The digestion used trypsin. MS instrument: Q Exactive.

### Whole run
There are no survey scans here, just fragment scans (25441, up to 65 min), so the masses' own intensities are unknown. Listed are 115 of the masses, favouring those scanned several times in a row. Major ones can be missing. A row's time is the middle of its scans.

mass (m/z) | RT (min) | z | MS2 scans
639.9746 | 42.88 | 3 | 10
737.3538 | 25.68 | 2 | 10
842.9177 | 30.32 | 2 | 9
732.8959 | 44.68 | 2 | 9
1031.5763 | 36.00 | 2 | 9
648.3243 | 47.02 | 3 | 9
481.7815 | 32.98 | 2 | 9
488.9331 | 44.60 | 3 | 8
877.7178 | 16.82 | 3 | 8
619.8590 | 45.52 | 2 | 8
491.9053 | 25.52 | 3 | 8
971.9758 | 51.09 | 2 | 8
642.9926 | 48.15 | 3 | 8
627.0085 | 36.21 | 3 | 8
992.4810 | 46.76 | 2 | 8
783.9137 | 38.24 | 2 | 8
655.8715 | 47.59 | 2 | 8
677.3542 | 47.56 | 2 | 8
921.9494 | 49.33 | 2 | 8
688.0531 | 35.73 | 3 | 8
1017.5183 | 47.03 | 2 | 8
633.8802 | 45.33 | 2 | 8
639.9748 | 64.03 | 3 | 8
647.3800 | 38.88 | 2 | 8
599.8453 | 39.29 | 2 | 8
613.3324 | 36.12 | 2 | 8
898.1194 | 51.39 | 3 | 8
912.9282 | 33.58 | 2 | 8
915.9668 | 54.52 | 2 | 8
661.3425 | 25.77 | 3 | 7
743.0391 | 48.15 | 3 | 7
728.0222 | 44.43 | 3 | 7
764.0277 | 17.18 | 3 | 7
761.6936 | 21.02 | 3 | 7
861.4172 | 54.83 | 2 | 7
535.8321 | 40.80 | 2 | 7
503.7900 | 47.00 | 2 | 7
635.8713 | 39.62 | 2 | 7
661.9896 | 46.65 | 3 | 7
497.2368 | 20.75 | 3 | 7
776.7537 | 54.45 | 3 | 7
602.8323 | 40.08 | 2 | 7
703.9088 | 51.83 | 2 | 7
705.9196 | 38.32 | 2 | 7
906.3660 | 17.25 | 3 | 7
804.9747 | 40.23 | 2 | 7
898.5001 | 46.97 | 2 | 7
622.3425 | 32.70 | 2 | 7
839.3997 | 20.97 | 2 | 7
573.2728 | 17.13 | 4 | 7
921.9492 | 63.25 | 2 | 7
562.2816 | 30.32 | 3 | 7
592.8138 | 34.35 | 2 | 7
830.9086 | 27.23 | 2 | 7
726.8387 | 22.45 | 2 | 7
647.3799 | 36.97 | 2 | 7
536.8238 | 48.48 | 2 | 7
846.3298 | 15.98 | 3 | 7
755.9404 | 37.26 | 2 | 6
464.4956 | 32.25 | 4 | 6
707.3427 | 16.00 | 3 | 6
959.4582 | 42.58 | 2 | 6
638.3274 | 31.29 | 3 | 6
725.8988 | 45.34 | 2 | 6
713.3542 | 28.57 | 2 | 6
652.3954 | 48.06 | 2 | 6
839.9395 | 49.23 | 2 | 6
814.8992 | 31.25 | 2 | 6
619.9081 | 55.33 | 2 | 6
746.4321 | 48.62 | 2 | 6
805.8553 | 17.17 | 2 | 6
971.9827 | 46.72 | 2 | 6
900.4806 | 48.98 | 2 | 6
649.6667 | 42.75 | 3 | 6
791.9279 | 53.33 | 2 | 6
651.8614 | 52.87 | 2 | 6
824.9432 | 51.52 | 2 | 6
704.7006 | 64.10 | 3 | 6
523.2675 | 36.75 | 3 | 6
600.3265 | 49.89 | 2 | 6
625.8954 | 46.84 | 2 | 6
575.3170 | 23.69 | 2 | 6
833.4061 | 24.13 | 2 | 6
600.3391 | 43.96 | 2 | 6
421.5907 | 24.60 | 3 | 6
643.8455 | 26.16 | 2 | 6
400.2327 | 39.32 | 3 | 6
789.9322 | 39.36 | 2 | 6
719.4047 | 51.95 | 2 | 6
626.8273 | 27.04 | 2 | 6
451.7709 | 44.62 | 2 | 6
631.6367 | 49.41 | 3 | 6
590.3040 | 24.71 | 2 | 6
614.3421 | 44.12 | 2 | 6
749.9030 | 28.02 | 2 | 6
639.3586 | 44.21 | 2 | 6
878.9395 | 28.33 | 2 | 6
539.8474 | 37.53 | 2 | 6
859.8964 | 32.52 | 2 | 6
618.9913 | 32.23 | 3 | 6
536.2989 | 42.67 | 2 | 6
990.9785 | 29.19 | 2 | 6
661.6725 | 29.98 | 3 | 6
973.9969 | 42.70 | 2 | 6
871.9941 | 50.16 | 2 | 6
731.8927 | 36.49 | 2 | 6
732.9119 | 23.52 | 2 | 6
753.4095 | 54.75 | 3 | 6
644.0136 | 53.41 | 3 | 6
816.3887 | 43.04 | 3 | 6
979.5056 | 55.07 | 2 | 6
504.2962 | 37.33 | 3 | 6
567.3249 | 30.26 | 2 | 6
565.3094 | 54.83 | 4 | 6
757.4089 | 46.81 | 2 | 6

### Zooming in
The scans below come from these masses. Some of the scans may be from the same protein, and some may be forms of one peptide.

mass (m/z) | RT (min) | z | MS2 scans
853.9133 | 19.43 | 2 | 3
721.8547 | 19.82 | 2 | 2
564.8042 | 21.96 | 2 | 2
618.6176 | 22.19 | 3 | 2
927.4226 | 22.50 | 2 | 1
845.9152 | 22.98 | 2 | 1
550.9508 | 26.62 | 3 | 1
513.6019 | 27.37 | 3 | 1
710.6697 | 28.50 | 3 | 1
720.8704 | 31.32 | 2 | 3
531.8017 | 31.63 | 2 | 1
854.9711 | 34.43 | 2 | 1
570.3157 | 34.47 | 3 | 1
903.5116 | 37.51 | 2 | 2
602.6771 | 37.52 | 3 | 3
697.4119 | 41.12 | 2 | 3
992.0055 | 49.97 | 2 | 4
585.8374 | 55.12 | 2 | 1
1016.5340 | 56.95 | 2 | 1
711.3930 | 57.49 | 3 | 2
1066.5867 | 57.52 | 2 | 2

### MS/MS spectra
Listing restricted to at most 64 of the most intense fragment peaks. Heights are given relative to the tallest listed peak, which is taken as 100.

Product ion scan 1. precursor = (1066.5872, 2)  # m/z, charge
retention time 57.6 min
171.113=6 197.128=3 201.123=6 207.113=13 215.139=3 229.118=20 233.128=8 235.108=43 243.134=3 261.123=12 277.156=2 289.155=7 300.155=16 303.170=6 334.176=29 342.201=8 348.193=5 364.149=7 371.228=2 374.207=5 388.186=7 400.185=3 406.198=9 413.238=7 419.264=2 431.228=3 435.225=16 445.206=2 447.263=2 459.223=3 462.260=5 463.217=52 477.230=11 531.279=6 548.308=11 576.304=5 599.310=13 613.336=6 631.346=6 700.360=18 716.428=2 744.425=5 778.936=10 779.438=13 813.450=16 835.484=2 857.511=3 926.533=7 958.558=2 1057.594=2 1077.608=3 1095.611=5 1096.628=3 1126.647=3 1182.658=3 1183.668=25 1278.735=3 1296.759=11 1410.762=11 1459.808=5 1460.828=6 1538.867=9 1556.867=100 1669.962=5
Interpretation: YAVEIPYLGSLILTHSLDK (confident, 99%)
Ions assigned:
m/z 1556.867: y14
m/z 463.217: b4
m/z 235.108: b2
m/z 334.176: b3
m/z 1183.668: y11
m/z 229.118: int. VE
m/z 700.360: y6
m/z 813.450: y7
m/z 300.155: int. AVE
m/z 435.225: a4
m/z 207.113: a2
m/z 599.310: y5
m/z 779.438: y14(2+) 13C
m/z 261.123: int. PY
m/z 1296.759: y12
m/z 548.308: a5
m/z 778.936: y14(2+)
m/z 1538.867: y14-18
m/z 233.128: int. PY-28
m/z 342.201: int. VEI
m/z 926.533: y8
m/z 413.238: int. AVEI
m/z 171.113: int. AV
m/z 631.346: int. PYLGSL
m/z 201.123: int. SL
m/z 1669.962: y15
m/z 1459.808: y13
m/z 374.207: int. IPY
m/z 576.304: b5
m/z 462.260: y4
m/z 431.228: int. PYLG
m/z 243.134: int. EI
m/z 215.139: int. LT
m/z 1126.647: y10
m/z 1278.735: y12-18
m/z 197.128: int. LT-18
m/z 277.156: int. YL
m/z 835.484: y15(2+)
m/z 1057.594: p-18(2+)
m/z 445.206: b4-18
m/z 371.228: int. LGSL

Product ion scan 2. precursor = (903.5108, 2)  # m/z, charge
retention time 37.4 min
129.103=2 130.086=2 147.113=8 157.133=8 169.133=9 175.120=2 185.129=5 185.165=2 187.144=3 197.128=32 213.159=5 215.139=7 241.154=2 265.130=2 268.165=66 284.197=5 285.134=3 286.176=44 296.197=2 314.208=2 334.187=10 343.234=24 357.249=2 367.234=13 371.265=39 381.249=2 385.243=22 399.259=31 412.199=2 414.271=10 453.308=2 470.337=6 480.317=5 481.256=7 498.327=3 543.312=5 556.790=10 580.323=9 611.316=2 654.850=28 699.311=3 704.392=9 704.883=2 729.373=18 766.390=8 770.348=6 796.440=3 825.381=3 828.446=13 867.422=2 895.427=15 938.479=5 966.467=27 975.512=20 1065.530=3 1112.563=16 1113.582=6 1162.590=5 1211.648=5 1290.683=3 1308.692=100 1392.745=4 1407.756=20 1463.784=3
Interpretation: no reliable match

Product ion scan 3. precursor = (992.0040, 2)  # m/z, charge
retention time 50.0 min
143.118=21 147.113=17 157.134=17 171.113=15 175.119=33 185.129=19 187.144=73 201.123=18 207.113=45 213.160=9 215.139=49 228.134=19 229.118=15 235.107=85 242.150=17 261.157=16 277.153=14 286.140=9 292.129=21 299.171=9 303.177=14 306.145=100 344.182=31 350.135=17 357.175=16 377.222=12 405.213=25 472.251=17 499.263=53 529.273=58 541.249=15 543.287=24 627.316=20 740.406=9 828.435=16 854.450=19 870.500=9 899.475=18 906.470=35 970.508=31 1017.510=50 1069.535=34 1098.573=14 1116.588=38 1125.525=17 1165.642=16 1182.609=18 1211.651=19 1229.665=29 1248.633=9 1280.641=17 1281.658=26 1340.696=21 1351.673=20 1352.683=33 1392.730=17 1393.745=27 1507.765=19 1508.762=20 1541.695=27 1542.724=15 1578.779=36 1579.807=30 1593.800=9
Interpretation: SFAVADYLVYNLQHTNK (confident, 99%)
Ions assigned:
m/z 306.145: b3
m/z 235.107: b2
m/z 499.263: y4
m/z 1017.510: y8
m/z 207.113: a2
m/z 1116.588: y9
m/z 1578.779: y13
m/z 1229.665: y10
m/z 1393.745: y11 13C
m/z 405.213: b4
m/z 1508.762: y12 13C
m/z 627.316: y5
m/z 854.450: y7
m/z 1211.651: y10-18
m/z 1507.765: y12
m/z 242.150: int. AVA
m/z 1392.730: y11
m/z 350.135: int. ADY
m/z 147.113: y1
m/z 357.175: int. AVAD
m/z 261.157: y2
m/z 1098.573: y9-18
m/z 377.222: a4
m/z 740.406: y6
m/z 286.140: int. VAD

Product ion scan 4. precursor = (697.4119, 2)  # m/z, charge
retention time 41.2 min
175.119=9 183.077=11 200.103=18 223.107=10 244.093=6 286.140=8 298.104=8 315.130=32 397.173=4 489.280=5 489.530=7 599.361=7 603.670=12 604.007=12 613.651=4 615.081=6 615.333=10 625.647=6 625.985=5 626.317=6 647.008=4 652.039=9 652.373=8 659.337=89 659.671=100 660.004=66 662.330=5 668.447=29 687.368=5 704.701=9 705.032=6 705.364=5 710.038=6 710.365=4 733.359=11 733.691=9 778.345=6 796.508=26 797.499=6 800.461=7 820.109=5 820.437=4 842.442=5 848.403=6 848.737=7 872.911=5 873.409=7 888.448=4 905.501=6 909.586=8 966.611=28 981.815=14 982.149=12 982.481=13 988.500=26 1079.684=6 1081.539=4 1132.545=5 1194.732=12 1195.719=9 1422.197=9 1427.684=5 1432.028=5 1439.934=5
Interpretation: AQDLGIQPLAVIR (confident, 99%)
Ions assigned:
m/z 315.130: b3
m/z 668.447: y6
m/z 966.611: y9
m/z 796.508: y7
m/z 200.103: b2
m/z 1194.732: y11
m/z 183.077: b2-17
m/z 175.119: y1
m/z 909.586: y8
m/z 286.140: int. DLG
m/z 298.104: b3-17
m/z 1079.684: y10

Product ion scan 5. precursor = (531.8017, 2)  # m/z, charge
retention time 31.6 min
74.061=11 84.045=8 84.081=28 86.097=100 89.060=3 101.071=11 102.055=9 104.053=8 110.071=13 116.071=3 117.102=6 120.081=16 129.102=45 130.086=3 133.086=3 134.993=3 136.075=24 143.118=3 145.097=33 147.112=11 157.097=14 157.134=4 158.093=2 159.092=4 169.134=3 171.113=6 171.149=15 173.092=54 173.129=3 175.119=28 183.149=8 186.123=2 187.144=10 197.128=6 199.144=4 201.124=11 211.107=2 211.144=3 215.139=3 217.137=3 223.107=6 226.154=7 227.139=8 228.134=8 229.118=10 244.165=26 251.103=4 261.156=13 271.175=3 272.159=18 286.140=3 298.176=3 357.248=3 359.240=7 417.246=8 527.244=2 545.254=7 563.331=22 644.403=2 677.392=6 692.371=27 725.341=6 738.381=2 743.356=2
Interpretation: TAVVEGFALR (confident, 99%)
Ions assigned:
m/z 86.097: Imm-L/I
m/z 173.092: b2
m/z 145.097: a2
m/z 175.119: y1
m/z 692.371: y6
m/z 244.165: a3
m/z 563.331: y5
m/z 272.159: b3
m/z 120.081: Imm-F
m/z 171.149: int. VV-28
m/z 74.061: a1
m/z 201.124: int. VE-28
m/z 229.118: int. VE
m/z 102.055: Imm-E
m/z 84.045: Imm-E-18
m/z 359.240: y3
m/z 171.113: int. AV
m/z 199.144: int. VV
m/z 286.140: int. VEG
m/z 271.175: y2-17
m/z 143.118: int. AV-28
m/z 158.093: y1-17
m/z 211.107: int. VE-18

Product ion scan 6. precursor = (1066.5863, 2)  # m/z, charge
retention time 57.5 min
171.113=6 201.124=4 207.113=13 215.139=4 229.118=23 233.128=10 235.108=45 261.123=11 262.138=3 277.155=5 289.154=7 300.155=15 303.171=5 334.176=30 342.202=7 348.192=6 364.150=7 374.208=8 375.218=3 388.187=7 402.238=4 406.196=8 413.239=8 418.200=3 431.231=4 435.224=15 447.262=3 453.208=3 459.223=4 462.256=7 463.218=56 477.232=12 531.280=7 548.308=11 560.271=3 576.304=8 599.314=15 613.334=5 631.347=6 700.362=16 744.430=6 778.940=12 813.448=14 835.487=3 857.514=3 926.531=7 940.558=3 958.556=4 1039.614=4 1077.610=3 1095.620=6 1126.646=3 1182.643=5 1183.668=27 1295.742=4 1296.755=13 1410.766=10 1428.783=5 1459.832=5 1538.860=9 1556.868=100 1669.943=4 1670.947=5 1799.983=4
Same precursor as scan 1 and at about the same time. Recurring here: that scan's y8, y10, y11, y12, y14, y14(2+), y15 and y15(2+).
Interpretation: YAVEIPYLGSLILTHSLDK (confident, 99%)
Ions assigned:
m/z 1556.868: y14
m/z 463.218: b4
m/z 235.108: b2
m/z 334.176: b3
m/z 1183.668: y11
m/z 229.118: int. VE
m/z 700.362: y6
m/z 599.314: y5
m/z 300.155: int. AVE
m/z 435.224: a4
m/z 813.448: y7
m/z 207.113: a2
m/z 1296.755: y12
m/z 778.940: y14(2+)
m/z 261.123: int. PY
m/z 548.308: a5
m/z 233.128: int. PY-28
m/z 1538.860: y14-18
m/z 413.239: int. AVEI
m/z 374.208: int. IPY
m/z 576.304: b5
m/z 342.202: int. VEI
m/z 462.256: y4
m/z 926.531: y8
m/z 171.113: int. AV
m/z 631.347: int. PYLGSL
m/z 1670.947: y15 13C
m/z 277.155: int. YL
m/z 431.231: int. PYLG
m/z 1039.614: y9
m/z 1669.943: y15
m/z 201.124: int. SL
m/z 215.139: int. LT
m/z 835.487: y15(2+)
m/z 453.208: int. HSLD
m/z 1126.646: y10
m/z 262.138: y2

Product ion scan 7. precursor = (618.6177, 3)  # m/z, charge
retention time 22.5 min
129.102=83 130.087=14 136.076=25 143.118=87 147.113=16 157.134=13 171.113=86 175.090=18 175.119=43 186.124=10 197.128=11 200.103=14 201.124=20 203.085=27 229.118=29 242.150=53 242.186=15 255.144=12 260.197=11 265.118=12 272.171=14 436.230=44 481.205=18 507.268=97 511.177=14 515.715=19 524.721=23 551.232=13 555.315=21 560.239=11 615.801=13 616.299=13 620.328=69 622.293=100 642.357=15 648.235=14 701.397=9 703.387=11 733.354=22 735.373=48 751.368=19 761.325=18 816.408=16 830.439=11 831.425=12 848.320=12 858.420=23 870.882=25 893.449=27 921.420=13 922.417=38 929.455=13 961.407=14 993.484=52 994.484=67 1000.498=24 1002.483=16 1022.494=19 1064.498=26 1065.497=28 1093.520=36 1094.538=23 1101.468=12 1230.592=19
Interpretation: IDEEHHAESALDAGGFR (confident, 99%)
Ions assigned:
m/z 622.293: y6
m/z 507.268: y5
m/z 735.373: y7
m/z 436.230: y4
m/z 175.119: y1
m/z 1093.520: y11
m/z 229.118: b2
m/z 893.449: y9
m/z 870.882: y16(2+)
m/z 524.721: b9(2+)
m/z 201.124: a2
m/z 1230.592: y12
m/z 515.715: b9-18(2+)
m/z 1022.494: y10
m/z 481.205: b8(2+)
m/z 761.325: b6
m/z 961.407: b8
m/z 511.177: int. DEEH
m/z 616.299: y12(2+) 13C
m/z 551.232: b10-18(2+)
m/z 615.801: y12(2+)
m/z 1101.468: b10-18
m/z 560.239: b10(2+)

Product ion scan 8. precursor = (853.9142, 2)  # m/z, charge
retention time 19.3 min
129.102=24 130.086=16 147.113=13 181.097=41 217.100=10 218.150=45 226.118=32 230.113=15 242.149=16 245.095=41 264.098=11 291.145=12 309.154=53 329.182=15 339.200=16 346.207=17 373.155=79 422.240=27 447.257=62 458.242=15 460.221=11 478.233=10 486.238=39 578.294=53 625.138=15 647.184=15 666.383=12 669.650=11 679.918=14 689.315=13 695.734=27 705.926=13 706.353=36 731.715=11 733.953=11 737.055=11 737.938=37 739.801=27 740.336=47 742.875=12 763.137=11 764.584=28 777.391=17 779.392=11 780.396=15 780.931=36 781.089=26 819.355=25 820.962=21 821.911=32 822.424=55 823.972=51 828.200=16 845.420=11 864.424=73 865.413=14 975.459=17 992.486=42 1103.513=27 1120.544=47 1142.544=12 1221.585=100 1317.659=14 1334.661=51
Interpretation: M(ox)PQLTQQSAQMTQAK (confident, 99%)
Ions assigned:
m/z 1221.585: y11
m/z 373.155: b3
m/z 864.424: y8
m/z 447.257: y4
m/z 578.294: y5
m/z 309.154: b3-64
m/z 1334.661: y12
m/z 1120.544: y10
m/z 218.150: y2
m/z 992.486: y9
m/z 181.097: b2-64
m/z 245.095: b2
m/z 486.238: b4
m/z 706.353: y6
m/z 226.118: int. PQ
m/z 821.911: p-64(2+)
m/z 1103.513: y10-17
m/z 422.240: b4-64
m/z 129.102: y1-18
m/z 975.459: y9-17
m/z 777.391: y7
m/z 346.207: y3
m/z 130.086: y1-17
m/z 242.149: int. QL
m/z 339.200: int. PQL
m/z 230.113: int. TQ
m/z 458.242: a4
m/z 329.182: y3-17
m/z 780.396: y14(2+)
m/z 1317.659: y12-17
m/z 147.113: y1
m/z 217.100: a2

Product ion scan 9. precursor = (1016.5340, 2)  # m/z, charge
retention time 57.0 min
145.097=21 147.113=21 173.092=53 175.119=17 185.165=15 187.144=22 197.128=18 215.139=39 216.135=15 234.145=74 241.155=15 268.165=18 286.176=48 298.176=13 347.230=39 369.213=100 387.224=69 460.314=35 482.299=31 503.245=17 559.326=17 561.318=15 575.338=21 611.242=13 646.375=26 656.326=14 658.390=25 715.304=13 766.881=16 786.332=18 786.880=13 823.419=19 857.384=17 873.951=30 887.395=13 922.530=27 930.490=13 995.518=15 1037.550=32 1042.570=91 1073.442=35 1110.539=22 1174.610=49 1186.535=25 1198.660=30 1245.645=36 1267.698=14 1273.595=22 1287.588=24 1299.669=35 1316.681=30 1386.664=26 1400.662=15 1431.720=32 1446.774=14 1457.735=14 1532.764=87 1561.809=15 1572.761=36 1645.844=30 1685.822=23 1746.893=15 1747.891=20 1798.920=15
Interpretation: TAITITDAAHDYLADLLSK (confident, 99%)
Ions assigned:
m/z 369.213: b4-18
m/z 1532.764: y14
m/z 234.145: y2
m/z 387.224: b4
m/z 173.092: b2
m/z 1174.610: y10
m/z 286.176: b3
m/z 215.139: int. IT
m/z 347.230: y3
m/z 1245.645: y11
m/z 1572.761: b15
m/z 1299.669: y12-17
m/z 460.314: y4
m/z 1431.720: y13
m/z 1037.550: y9
m/z 482.299: b5-18
m/z 1316.681: y12
m/z 1645.844: y15
m/z 873.951: y16(2+)
m/z 922.530: y8
m/z 646.375: y6
m/z 1685.822: b16
m/z 1110.539: b11
m/z 1273.595: b12
m/z 187.144: int. IT-28
m/z 145.097: a2
m/z 575.338: y5
m/z 147.113: y1
m/z 1747.891: y16 13C
m/z 823.419: y15(2+)
m/z 197.128: int. IT-18
m/z 268.165: b3-18
m/z 766.881: y14(2+)
m/z 1746.893: y16
m/z 1798.920: b17
m/z 995.518: b10
m/z 216.135: y2-18
m/z 1457.735: b14
m/z 786.880: b15(2+)
m/z 930.490: y17(2+)

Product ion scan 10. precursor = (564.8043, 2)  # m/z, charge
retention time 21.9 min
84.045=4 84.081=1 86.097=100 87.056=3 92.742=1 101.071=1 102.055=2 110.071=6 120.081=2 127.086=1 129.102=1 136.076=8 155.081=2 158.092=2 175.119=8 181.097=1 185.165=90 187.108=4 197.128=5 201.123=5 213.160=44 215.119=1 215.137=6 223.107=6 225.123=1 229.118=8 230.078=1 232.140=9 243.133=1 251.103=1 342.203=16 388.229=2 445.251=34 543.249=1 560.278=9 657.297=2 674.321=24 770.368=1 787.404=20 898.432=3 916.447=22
Interpretation: IVELNDGGVGR (likely, 65%); alternatively IVEINDGGVGR (unlikely, 35%)
The sequence fits with Ile and with Leu.
Ions assigned, assuming the first:
m/z 86.097: Imm-L/I
m/z 185.165: a2
m/z 213.160: b2
m/z 445.251: y5
m/z 674.321: y7
m/z 916.447: y9
m/z 787.404: y8
m/z 342.203: b3
m/z 560.278: y6
m/z 232.140: y2
m/z 229.118: int. VE
m/z 175.119: y1
m/z 215.137: int. EL-28
m/z 201.123: int. VE-28
m/z 84.045: Imm-E-18
m/z 87.056: Imm-N
m/z 898.432: y9-18
m/z 657.297: y7-17
m/z 102.055: Imm-E
m/z 388.229: y4
m/z 158.092: y1-17
m/z 243.133: int. EL
m/z 543.249: y6-17
m/z 225.123: int. EL-18
m/z 230.078: int. ND

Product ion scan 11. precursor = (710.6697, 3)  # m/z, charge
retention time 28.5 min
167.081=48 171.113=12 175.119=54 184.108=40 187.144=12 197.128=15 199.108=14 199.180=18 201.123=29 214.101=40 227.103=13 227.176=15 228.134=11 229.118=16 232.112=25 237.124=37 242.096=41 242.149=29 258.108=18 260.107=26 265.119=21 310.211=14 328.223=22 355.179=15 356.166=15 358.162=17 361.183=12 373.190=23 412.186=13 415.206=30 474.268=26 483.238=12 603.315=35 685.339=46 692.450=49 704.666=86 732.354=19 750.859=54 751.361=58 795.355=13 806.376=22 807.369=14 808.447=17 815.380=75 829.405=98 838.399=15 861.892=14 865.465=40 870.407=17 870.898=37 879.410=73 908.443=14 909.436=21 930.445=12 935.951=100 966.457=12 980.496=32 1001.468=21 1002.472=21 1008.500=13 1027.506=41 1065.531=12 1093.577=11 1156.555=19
Interpretation: QMLQEMGREPTPEELGER (confident, 99%)
Ions assigned:
m/z 935.951: y16(2+)
m/z 829.405: y7
m/z 704.666: p-18(3+)
m/z 815.380: y14(2+)
m/z 879.410: y15(2+)
m/z 751.361: y13(2+) 13C
m/z 175.119: y1
m/z 750.859: y13(2+)
m/z 685.339: y12(2+)
m/z 242.096: b2-18
m/z 1027.506: y9
m/z 870.898: y15-17(2+)
m/z 603.315: y5
m/z 415.206: y7(2+)
m/z 242.149: int. LQ
m/z 474.268: y4
m/z 260.107: b2
m/z 232.112: a2
m/z 373.190: b3
m/z 806.376: y14-18(2+)
m/z 1001.468: y17(2+)
m/z 732.354: y6
m/z 1156.555: y10
m/z 258.108: int. QE
m/z 870.407: y15-18(2+)
m/z 358.162: y6-17(2+)
m/z 356.166: b3-17
m/z 355.179: b3-18
m/z 199.108: int. PT
m/z 227.103: int. EP
m/z 361.183: y3
m/z 483.238: b4-18
m/z 930.445: y8
m/z 171.113: int. LG

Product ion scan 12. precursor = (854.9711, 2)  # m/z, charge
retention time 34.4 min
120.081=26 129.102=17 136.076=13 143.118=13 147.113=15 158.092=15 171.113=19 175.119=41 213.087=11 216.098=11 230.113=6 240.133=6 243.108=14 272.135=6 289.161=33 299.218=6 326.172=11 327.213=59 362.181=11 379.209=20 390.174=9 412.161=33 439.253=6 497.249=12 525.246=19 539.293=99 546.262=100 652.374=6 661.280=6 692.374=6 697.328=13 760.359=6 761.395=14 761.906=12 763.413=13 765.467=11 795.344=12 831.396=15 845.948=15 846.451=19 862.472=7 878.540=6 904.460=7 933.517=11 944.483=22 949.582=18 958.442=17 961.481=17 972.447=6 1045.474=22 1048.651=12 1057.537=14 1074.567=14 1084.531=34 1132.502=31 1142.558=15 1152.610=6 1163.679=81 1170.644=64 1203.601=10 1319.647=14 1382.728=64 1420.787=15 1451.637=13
Interpretation: AVRPDLLLAVDQEGGR (confident, 99%)
Ions assigned:
m/z 546.262: y5
m/z 539.293: b5
m/z 1163.679: b11
m/z 1170.644: y11
m/z 1382.728: y13
m/z 327.213: b3
m/z 175.119: y1
m/z 289.161: y3
m/z 944.483: y9
m/z 846.451: p-17(2+)
m/z 171.113: b2
m/z 949.582: b9
m/z 158.092: y1-17
m/z 1420.787: b13
m/z 831.396: y8
m/z 143.118: a2
m/z 1048.651: b10
m/z 213.087: int. PD
m/z 326.172: int. PDL
m/z 765.467: b7
m/z 652.374: b6
m/z 299.218: a3
m/z 760.359: y7
m/z 878.540: b8
m/z 439.253: int. PDLL
m/z 272.135: y3-17

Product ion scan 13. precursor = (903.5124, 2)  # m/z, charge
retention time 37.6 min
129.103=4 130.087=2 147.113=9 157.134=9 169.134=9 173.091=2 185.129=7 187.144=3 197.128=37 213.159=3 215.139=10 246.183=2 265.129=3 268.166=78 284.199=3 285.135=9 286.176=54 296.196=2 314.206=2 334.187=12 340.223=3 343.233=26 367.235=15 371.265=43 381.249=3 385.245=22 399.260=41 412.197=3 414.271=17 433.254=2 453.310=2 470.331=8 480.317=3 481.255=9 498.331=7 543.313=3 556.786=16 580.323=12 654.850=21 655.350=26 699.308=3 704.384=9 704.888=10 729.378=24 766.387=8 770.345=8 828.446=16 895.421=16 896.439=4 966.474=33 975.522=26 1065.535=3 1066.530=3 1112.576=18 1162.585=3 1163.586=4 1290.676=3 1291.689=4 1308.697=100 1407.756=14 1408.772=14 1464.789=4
Interpretation: no confident match

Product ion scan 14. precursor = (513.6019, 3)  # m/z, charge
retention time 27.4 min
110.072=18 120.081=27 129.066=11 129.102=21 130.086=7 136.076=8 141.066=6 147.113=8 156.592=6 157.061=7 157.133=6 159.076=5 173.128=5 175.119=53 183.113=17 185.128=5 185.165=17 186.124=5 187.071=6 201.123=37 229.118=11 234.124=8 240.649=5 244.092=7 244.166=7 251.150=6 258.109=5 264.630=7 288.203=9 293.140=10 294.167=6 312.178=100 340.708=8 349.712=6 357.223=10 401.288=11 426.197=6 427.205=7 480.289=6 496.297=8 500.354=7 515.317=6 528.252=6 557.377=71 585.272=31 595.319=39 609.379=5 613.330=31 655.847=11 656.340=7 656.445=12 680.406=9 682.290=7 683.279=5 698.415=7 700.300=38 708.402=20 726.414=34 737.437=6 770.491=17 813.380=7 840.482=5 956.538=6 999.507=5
Interpretation: EVIRDILDGTDHR (confident, 99%)
Ions assigned:
m/z 312.178: y2
m/z 175.119: y1
m/z 595.319: b5-18
m/z 700.300: y6
m/z 201.123: a2
m/z 726.414: b6
m/z 585.272: y5
m/z 613.330: b5
m/z 708.402: b6-18
m/z 110.072: Imm-H
m/z 229.118: b2
m/z 655.847: y11(2+)
m/z 293.140: y5(2+)
m/z 698.415: a6
m/z 264.630: y4(2+)
m/z 427.205: y3
m/z 682.290: y6-18
m/z 813.380: y7
m/z 480.289: b4-18
m/z 294.167: y2-18
m/z 528.252: y4
m/z 156.592: y2(2+)
m/z 141.066: int. GT-18
m/z 159.076: int. GT
m/z 240.649: b4-18(2+)
m/z 683.279: y6-17
Apparently also in the isolation window: AGENVGVLLR, 2+, precursor 514.30. Ions: b2 129.066, b3 258.109, y2 288.203, y3 401.288, y4 500.354, y5 557.377, y6 656.445, y7 770.491

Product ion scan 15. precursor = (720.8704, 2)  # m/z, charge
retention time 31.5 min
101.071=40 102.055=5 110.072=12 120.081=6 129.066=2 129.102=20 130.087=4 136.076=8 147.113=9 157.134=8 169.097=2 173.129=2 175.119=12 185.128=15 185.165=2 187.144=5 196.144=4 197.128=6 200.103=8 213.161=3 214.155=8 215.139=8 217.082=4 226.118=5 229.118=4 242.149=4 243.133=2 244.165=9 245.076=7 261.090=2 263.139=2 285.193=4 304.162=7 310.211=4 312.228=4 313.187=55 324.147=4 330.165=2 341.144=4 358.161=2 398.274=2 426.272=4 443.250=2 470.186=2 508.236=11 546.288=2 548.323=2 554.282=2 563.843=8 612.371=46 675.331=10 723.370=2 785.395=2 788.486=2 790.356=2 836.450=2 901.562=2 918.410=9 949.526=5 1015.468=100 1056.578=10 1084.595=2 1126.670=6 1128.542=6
Interpretation: LAQLPGADELEER (confident, 99%)
Ions assigned:
m/z 1015.468: y9
m/z 313.187: b3
m/z 101.071: Imm-Q
m/z 185.128: b2
m/z 175.119: y1
m/z 508.236: y9(2+)
m/z 675.331: y5
m/z 918.410: y8
m/z 214.155: int. QL-28
m/z 215.139: int. EL-28
m/z 200.103: int. AQ
m/z 157.134: a2
m/z 304.162: y2
m/z 245.076: int. DE
m/z 1128.542: y10
m/z 226.118: int. PGA
m/z 102.055: Imm-E
m/z 242.149: int. QL
m/z 426.272: b4
m/z 217.082: int. DE-28
m/z 341.144: int. PGAD
m/z 285.193: a3
m/z 790.356: y6
m/z 398.274: a4
m/z 358.161: int. DEL
m/z 546.288: y4
m/z 129.066: int. GA
m/z 243.133: int. EL
m/z 470.186: int. PGADE

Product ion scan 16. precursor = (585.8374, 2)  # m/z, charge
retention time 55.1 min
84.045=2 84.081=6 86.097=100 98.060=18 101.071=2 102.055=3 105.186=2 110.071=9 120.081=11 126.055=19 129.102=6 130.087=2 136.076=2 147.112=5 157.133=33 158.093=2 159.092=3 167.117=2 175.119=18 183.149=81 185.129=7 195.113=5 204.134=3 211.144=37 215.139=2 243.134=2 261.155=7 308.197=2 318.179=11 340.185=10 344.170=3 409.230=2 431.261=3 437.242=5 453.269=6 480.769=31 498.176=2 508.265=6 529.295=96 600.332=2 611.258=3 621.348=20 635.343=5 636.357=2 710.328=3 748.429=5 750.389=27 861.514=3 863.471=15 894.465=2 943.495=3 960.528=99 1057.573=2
Interpretation: IPPIELFWR (confident, 99%)
Ions assigned:
m/z 86.097: Imm-L/I
m/z 960.528: y7
m/z 529.295: y8(2+)
m/z 183.149: a2
m/z 211.144: b2
m/z 480.769: y7(2+)
m/z 750.389: y5
m/z 621.348: y4
m/z 175.119: y1
m/z 863.471: y6
m/z 120.081: Imm-F
m/z 340.185: int. PIE
m/z 508.265: y3
m/z 453.269: int. PIEL
m/z 195.113: int. PP
m/z 344.170: y2-17
m/z 159.092: Imm-W
m/z 102.055: Imm-E
m/z 943.495: y7-17
m/z 1057.573: y8
m/z 84.045: Imm-E-18
m/z 243.134: int. IE
m/z 158.093: y1-17
m/z 308.197: b3
m/z 167.117: int. PP-28
m/z 215.139: int. IE-28

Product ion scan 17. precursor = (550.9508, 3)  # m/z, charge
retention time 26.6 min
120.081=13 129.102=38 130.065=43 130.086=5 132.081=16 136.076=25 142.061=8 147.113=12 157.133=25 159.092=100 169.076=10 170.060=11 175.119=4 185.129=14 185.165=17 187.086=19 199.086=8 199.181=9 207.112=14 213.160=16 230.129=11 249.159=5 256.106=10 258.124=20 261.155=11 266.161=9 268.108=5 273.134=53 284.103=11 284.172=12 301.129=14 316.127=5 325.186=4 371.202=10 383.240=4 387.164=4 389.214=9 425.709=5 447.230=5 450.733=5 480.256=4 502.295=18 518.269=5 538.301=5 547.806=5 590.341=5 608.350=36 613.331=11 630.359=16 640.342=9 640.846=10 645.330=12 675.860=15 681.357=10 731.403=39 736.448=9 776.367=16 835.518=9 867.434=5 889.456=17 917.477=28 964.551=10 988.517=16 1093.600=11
Interpretation: NWAWEEVKPQVHK (confident, 98%)
Ions assigned:
m/z 159.092: Imm-W
m/z 273.134: a2
m/z 129.102: y1-18
m/z 608.350: y5
m/z 675.860: y11(2+)
m/z 301.129: b2
m/z 147.113: y1
m/z 284.172: y2
m/z 1093.600: y9
m/z 284.103: b2-17
m/z 964.551: y8
m/z 640.846: y10(2+) 13C
m/z 266.161: y2-18
m/z 736.448: y6
m/z 835.518: y7
m/z 640.342: y10(2+)
m/z 130.086: y1-17
m/z 538.301: y9-18(2+)
m/z 387.164: int. AWE
m/z 383.240: y3
m/z 325.186: int. PQV

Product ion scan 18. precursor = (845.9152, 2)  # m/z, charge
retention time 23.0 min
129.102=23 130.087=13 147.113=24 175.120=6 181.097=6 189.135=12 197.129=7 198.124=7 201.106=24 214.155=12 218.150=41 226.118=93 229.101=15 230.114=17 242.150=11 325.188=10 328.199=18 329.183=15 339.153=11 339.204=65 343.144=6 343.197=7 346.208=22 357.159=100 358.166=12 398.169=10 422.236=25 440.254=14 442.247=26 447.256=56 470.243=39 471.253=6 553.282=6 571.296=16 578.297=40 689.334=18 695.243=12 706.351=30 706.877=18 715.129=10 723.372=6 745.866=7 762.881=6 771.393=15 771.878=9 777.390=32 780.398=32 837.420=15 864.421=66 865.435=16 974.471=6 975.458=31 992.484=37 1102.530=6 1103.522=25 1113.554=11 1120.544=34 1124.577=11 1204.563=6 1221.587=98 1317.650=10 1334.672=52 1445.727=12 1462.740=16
Against scan 8, this peptide measures about 16.00 Da lighter. Recurring here: that scan's y6, y7, y8, y9, y10, y11, y12 and y14(2+). Shifted by that mass: scan 8's b2 to 229.101, b3 to 357.159, b4 to 470.243.
Interpretation: MPQLTQQSAQMTQAK (confident, 99%)
Ions assigned:
m/z 357.159: b3
m/z 1221.587: y11
m/z 226.118: int. PQ
m/z 864.421: y8
m/z 339.204: int. PQL
m/z 447.256: y4
m/z 1334.672: y12
m/z 218.150: y2
m/z 578.297: y5
m/z 470.243: b4
m/z 992.484: y9
m/z 1120.544: y10
m/z 777.390: y7
m/z 780.398: y14(2+)
m/z 975.458: y9-17
m/z 706.351: y6
m/z 442.247: a4
m/z 1103.522: y10-17
m/z 201.106: a2
m/z 147.113: y1
m/z 129.102: y1-18
m/z 346.208: y3
m/z 328.199: y3-18
m/z 689.334: y6-17
m/z 230.114: int. TQ
m/z 1462.740: y13
m/z 571.296: b5
m/z 329.183: y3-17
m/z 771.393: y14-18(2+)
m/z 229.101: b2
m/z 130.087: y1-17
m/z 214.155: int. QL-28
m/z 242.150: int. QL
m/z 339.153: b3-18
m/z 325.188: int. QLT-18
m/z 1317.650: y12-17
m/z 771.878: y14-17(2+)
m/z 198.124: int. PQ-28
m/z 343.197: int. QLT
m/z 471.253: int. QLTQ
m/z 1102.530: y10-18
m/z 1204.563: y11-17
m/z 553.282: b5-18
m/z 974.471: y9-18

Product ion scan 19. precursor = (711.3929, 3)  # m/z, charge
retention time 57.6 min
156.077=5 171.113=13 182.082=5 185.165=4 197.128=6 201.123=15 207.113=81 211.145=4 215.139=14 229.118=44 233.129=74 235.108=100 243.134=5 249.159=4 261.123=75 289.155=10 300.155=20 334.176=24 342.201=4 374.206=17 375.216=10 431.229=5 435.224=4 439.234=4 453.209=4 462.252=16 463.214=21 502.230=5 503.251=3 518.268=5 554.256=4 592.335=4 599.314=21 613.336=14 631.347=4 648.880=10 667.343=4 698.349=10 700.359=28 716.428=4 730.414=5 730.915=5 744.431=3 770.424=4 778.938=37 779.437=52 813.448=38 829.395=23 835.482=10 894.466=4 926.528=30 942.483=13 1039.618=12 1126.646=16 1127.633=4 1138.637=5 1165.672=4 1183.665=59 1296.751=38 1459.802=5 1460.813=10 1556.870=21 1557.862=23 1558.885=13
Same neutral mass as scan 6, in a different charge state and at about the same time. Recurring here: scan 6's y8, y9, y10, y11, y12, y14, y14(2+) and y15(2+).
Interpretation: YAVEIPYLGSLILTHSLDK (confident, 99%)
Ions assigned:
m/z 235.108: b2
m/z 207.113: a2
m/z 261.123: int. PY
m/z 233.129: int. PY-28
m/z 1183.665: y11
m/z 779.437: y14(2+) 13C
m/z 229.118: int. VE
m/z 813.448: y7
m/z 1296.751: y12
m/z 778.938: y14(2+)
m/z 926.528: y8
m/z 700.359: y6
m/z 334.176: b3
m/z 1557.862: y14 13C
m/z 463.214: b4
m/z 599.314: y5
m/z 1556.870: y14
m/z 300.155: y5(2+)
m/z 374.206: int. IPY
m/z 462.252: y4
m/z 1126.646: y10
m/z 201.123: int. SL
m/z 215.139: int. LT
m/z 171.113: int. AV
m/z 1039.618: y9
m/z 648.880: y12(2+)
m/z 835.482: y15(2+)
m/z 197.128: int. LT-18
m/z 730.915: y13(2+) 13C
m/z 1459.802: y13
m/z 243.134: int. EI
m/z 431.229: int. PYLG
m/z 730.414: y13(2+)
m/z 1165.672: y11-18
m/z 770.424: y14-17(2+)
m/z 211.145: int. IP
m/z 342.201: int. VEI
m/z 435.224: a4
m/z 592.335: y11(2+)
m/z 631.347: int. PYLGSL
m/z 453.209: int. HSLD
m/z 503.251: int. EIPY

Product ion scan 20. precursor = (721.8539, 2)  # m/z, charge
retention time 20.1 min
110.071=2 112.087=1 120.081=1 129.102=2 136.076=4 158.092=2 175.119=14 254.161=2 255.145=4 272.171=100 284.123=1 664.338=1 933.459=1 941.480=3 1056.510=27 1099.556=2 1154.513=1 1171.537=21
Interpretation: DPALQYRPDDPR (confident, 99%)
Ions assigned:
m/z 272.171: y2
m/z 1056.510: b9
m/z 1171.537: b10
m/z 175.119: y1
m/z 255.145: y2-17
m/z 136.076: Imm-Y
m/z 941.480: b8
m/z 254.161: y2-18
m/z 158.092: y1-17
m/z 112.087: Imm-R-17
m/z 664.338: y11(2+)
m/z 1154.513: b10-17
m/z 284.123: b3

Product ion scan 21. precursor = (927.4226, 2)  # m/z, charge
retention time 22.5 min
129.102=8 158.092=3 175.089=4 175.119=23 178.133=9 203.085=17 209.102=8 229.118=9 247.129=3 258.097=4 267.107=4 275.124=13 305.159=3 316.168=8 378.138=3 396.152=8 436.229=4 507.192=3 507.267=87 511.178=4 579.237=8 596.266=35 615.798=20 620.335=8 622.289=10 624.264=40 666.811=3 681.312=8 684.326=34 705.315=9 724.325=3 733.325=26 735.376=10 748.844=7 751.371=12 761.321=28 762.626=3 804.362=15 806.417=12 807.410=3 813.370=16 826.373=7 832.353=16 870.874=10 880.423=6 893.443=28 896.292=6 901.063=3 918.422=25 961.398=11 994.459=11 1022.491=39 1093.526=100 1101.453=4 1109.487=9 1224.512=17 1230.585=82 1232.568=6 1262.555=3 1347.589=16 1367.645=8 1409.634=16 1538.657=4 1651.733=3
The same neutral mass as scan 7, in a different charge state and at about the same time. The peaks in common include that scan's y6, y7, y9, y10, y11, y12, y12(2+) and y16(2+).
Interpretation: IDEEHHAESALDAGGFR (confident, 99%)
Ions assigned:
m/z 1093.526: y11
m/z 507.267: y5
m/z 1230.585: y12
m/z 624.264: b5
m/z 1022.491: y10
m/z 596.266: a5
m/z 684.326: y13(2+)
m/z 761.321: b6
m/z 893.443: y9
m/z 733.325: a6
m/z 918.422: p-18(2+)
m/z 175.119: y1
m/z 615.798: y12(2+)
m/z 832.353: b7
m/z 813.370: y15(2+)
m/z 1347.589: b12
m/z 804.362: y15-18(2+)
m/z 275.124: int. HH
m/z 806.417: y8
m/z 961.398: b8
m/z 622.289: y6
m/z 870.874: y16(2+)
m/z 735.376: y7
m/z 229.118: b2
m/z 1367.645: y13
m/z 209.102: int. HA
m/z 396.152: int. EEH
m/z 748.844: y14(2+)
m/z 1232.568: b11
m/z 436.229: y4
m/z 511.178: int. DEEH
m/z 267.107: int. EH
m/z 1101.453: b10-18
m/z 305.159: y2-17
m/z 158.092: y1-17
m/z 247.129: int. HH-28
m/z 378.138: int. EEH-18

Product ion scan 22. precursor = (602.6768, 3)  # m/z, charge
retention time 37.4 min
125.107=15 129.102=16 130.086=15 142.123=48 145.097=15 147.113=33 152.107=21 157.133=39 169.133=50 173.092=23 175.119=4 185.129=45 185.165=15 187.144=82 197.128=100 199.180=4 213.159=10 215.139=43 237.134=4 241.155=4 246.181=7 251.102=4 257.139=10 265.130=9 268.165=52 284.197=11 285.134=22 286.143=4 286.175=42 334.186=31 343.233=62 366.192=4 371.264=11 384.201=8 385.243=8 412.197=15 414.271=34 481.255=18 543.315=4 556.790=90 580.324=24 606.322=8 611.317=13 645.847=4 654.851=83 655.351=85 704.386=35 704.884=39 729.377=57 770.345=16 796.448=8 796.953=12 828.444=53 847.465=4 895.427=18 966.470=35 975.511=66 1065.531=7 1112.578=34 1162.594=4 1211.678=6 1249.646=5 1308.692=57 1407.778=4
Interpretation: no reliable match

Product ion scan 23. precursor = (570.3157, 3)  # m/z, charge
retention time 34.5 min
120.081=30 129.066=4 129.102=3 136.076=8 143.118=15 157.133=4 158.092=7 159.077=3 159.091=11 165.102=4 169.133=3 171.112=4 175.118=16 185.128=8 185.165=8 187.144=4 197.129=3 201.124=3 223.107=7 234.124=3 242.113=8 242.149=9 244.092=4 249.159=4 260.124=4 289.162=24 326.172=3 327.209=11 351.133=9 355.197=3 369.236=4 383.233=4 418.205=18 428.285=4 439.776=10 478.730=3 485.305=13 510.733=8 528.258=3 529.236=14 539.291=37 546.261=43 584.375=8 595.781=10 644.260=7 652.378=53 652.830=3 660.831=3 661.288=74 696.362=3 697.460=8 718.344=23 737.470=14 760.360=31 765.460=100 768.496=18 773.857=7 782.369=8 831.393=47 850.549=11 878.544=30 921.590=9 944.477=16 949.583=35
Same neutral mass as scan 12, in a different charge state and at about the same time. The peaks in common include scan 12's b8, b9, y1, y3, y5, y7, y8 and y9.
Interpretation: AVRPDLLLAVDQEGGR (confident, 99%)
Ions assigned:
m/z 765.460: b7
m/z 661.288: y6
m/z 652.378: b6
m/z 831.393: y8
m/z 546.261: y5
m/z 539.291: b5
m/z 949.583: b9
m/z 760.360: y7
m/z 878.544: b8
m/z 289.162: y3
m/z 418.205: y4
m/z 944.477: y9
m/z 175.118: y1
m/z 143.118: a2
m/z 529.236: y5-17
m/z 737.470: a7
m/z 850.549: a8
m/z 327.209: b3
m/z 439.776: b8(2+)
m/z 921.590: a9
m/z 185.128: int. LA
m/z 158.092: y1-17
m/z 644.260: y6-17
m/z 157.133: int. LA-28
m/z 171.112: b2
m/z 383.233: b7(2+)
m/z 244.092: int. DQ
m/z 326.172: int. PDL
Apparently also in the isolation window: SATIALVGPLAK, 2+, precursor 570.85. Ions: b2 159.077, b3 260.124, y4 428.285, y5 485.305, y6 584.375, y7 697.460, y8 768.496

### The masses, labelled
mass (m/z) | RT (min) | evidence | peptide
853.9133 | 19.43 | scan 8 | M(ox)PQLTQQSAQMTQAK
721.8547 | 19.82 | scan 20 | DPALQYRPDDPR
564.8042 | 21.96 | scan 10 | IVELNDGGVGR (I or L uncertain)
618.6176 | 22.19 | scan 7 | IDEEHHAESALDAGGFR
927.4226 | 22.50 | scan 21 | IDEEHHAESALDAGGFR
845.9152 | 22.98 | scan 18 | MPQLTQQSAQMTQAK
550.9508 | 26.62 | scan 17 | NWAWEEVKPQVHK
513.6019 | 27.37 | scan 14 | EVIRDILDGTDHR
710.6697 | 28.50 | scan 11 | QMLQEMGREPTPEELGER
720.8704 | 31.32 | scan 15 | LAQLPGADELEER
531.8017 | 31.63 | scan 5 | TAVVEGFALR
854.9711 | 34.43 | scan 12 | AVRPDLLLAVDQEGGR
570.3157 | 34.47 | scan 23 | AVRPDLLLAVDQEGGR
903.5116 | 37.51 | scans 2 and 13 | unlabelled
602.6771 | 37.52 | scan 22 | unlabelled
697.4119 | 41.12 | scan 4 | AQDLGIQPLAVIR
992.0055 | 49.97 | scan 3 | SFAVADYLVYNLQHTNK
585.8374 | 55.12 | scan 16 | IPPIELFWR
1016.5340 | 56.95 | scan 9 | TAITITDAAHDYLADLLSK
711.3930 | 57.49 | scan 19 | YAVEIPYLGSLILTHSLDK
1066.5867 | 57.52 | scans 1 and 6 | YAVEIPYLGSLILTHSLDK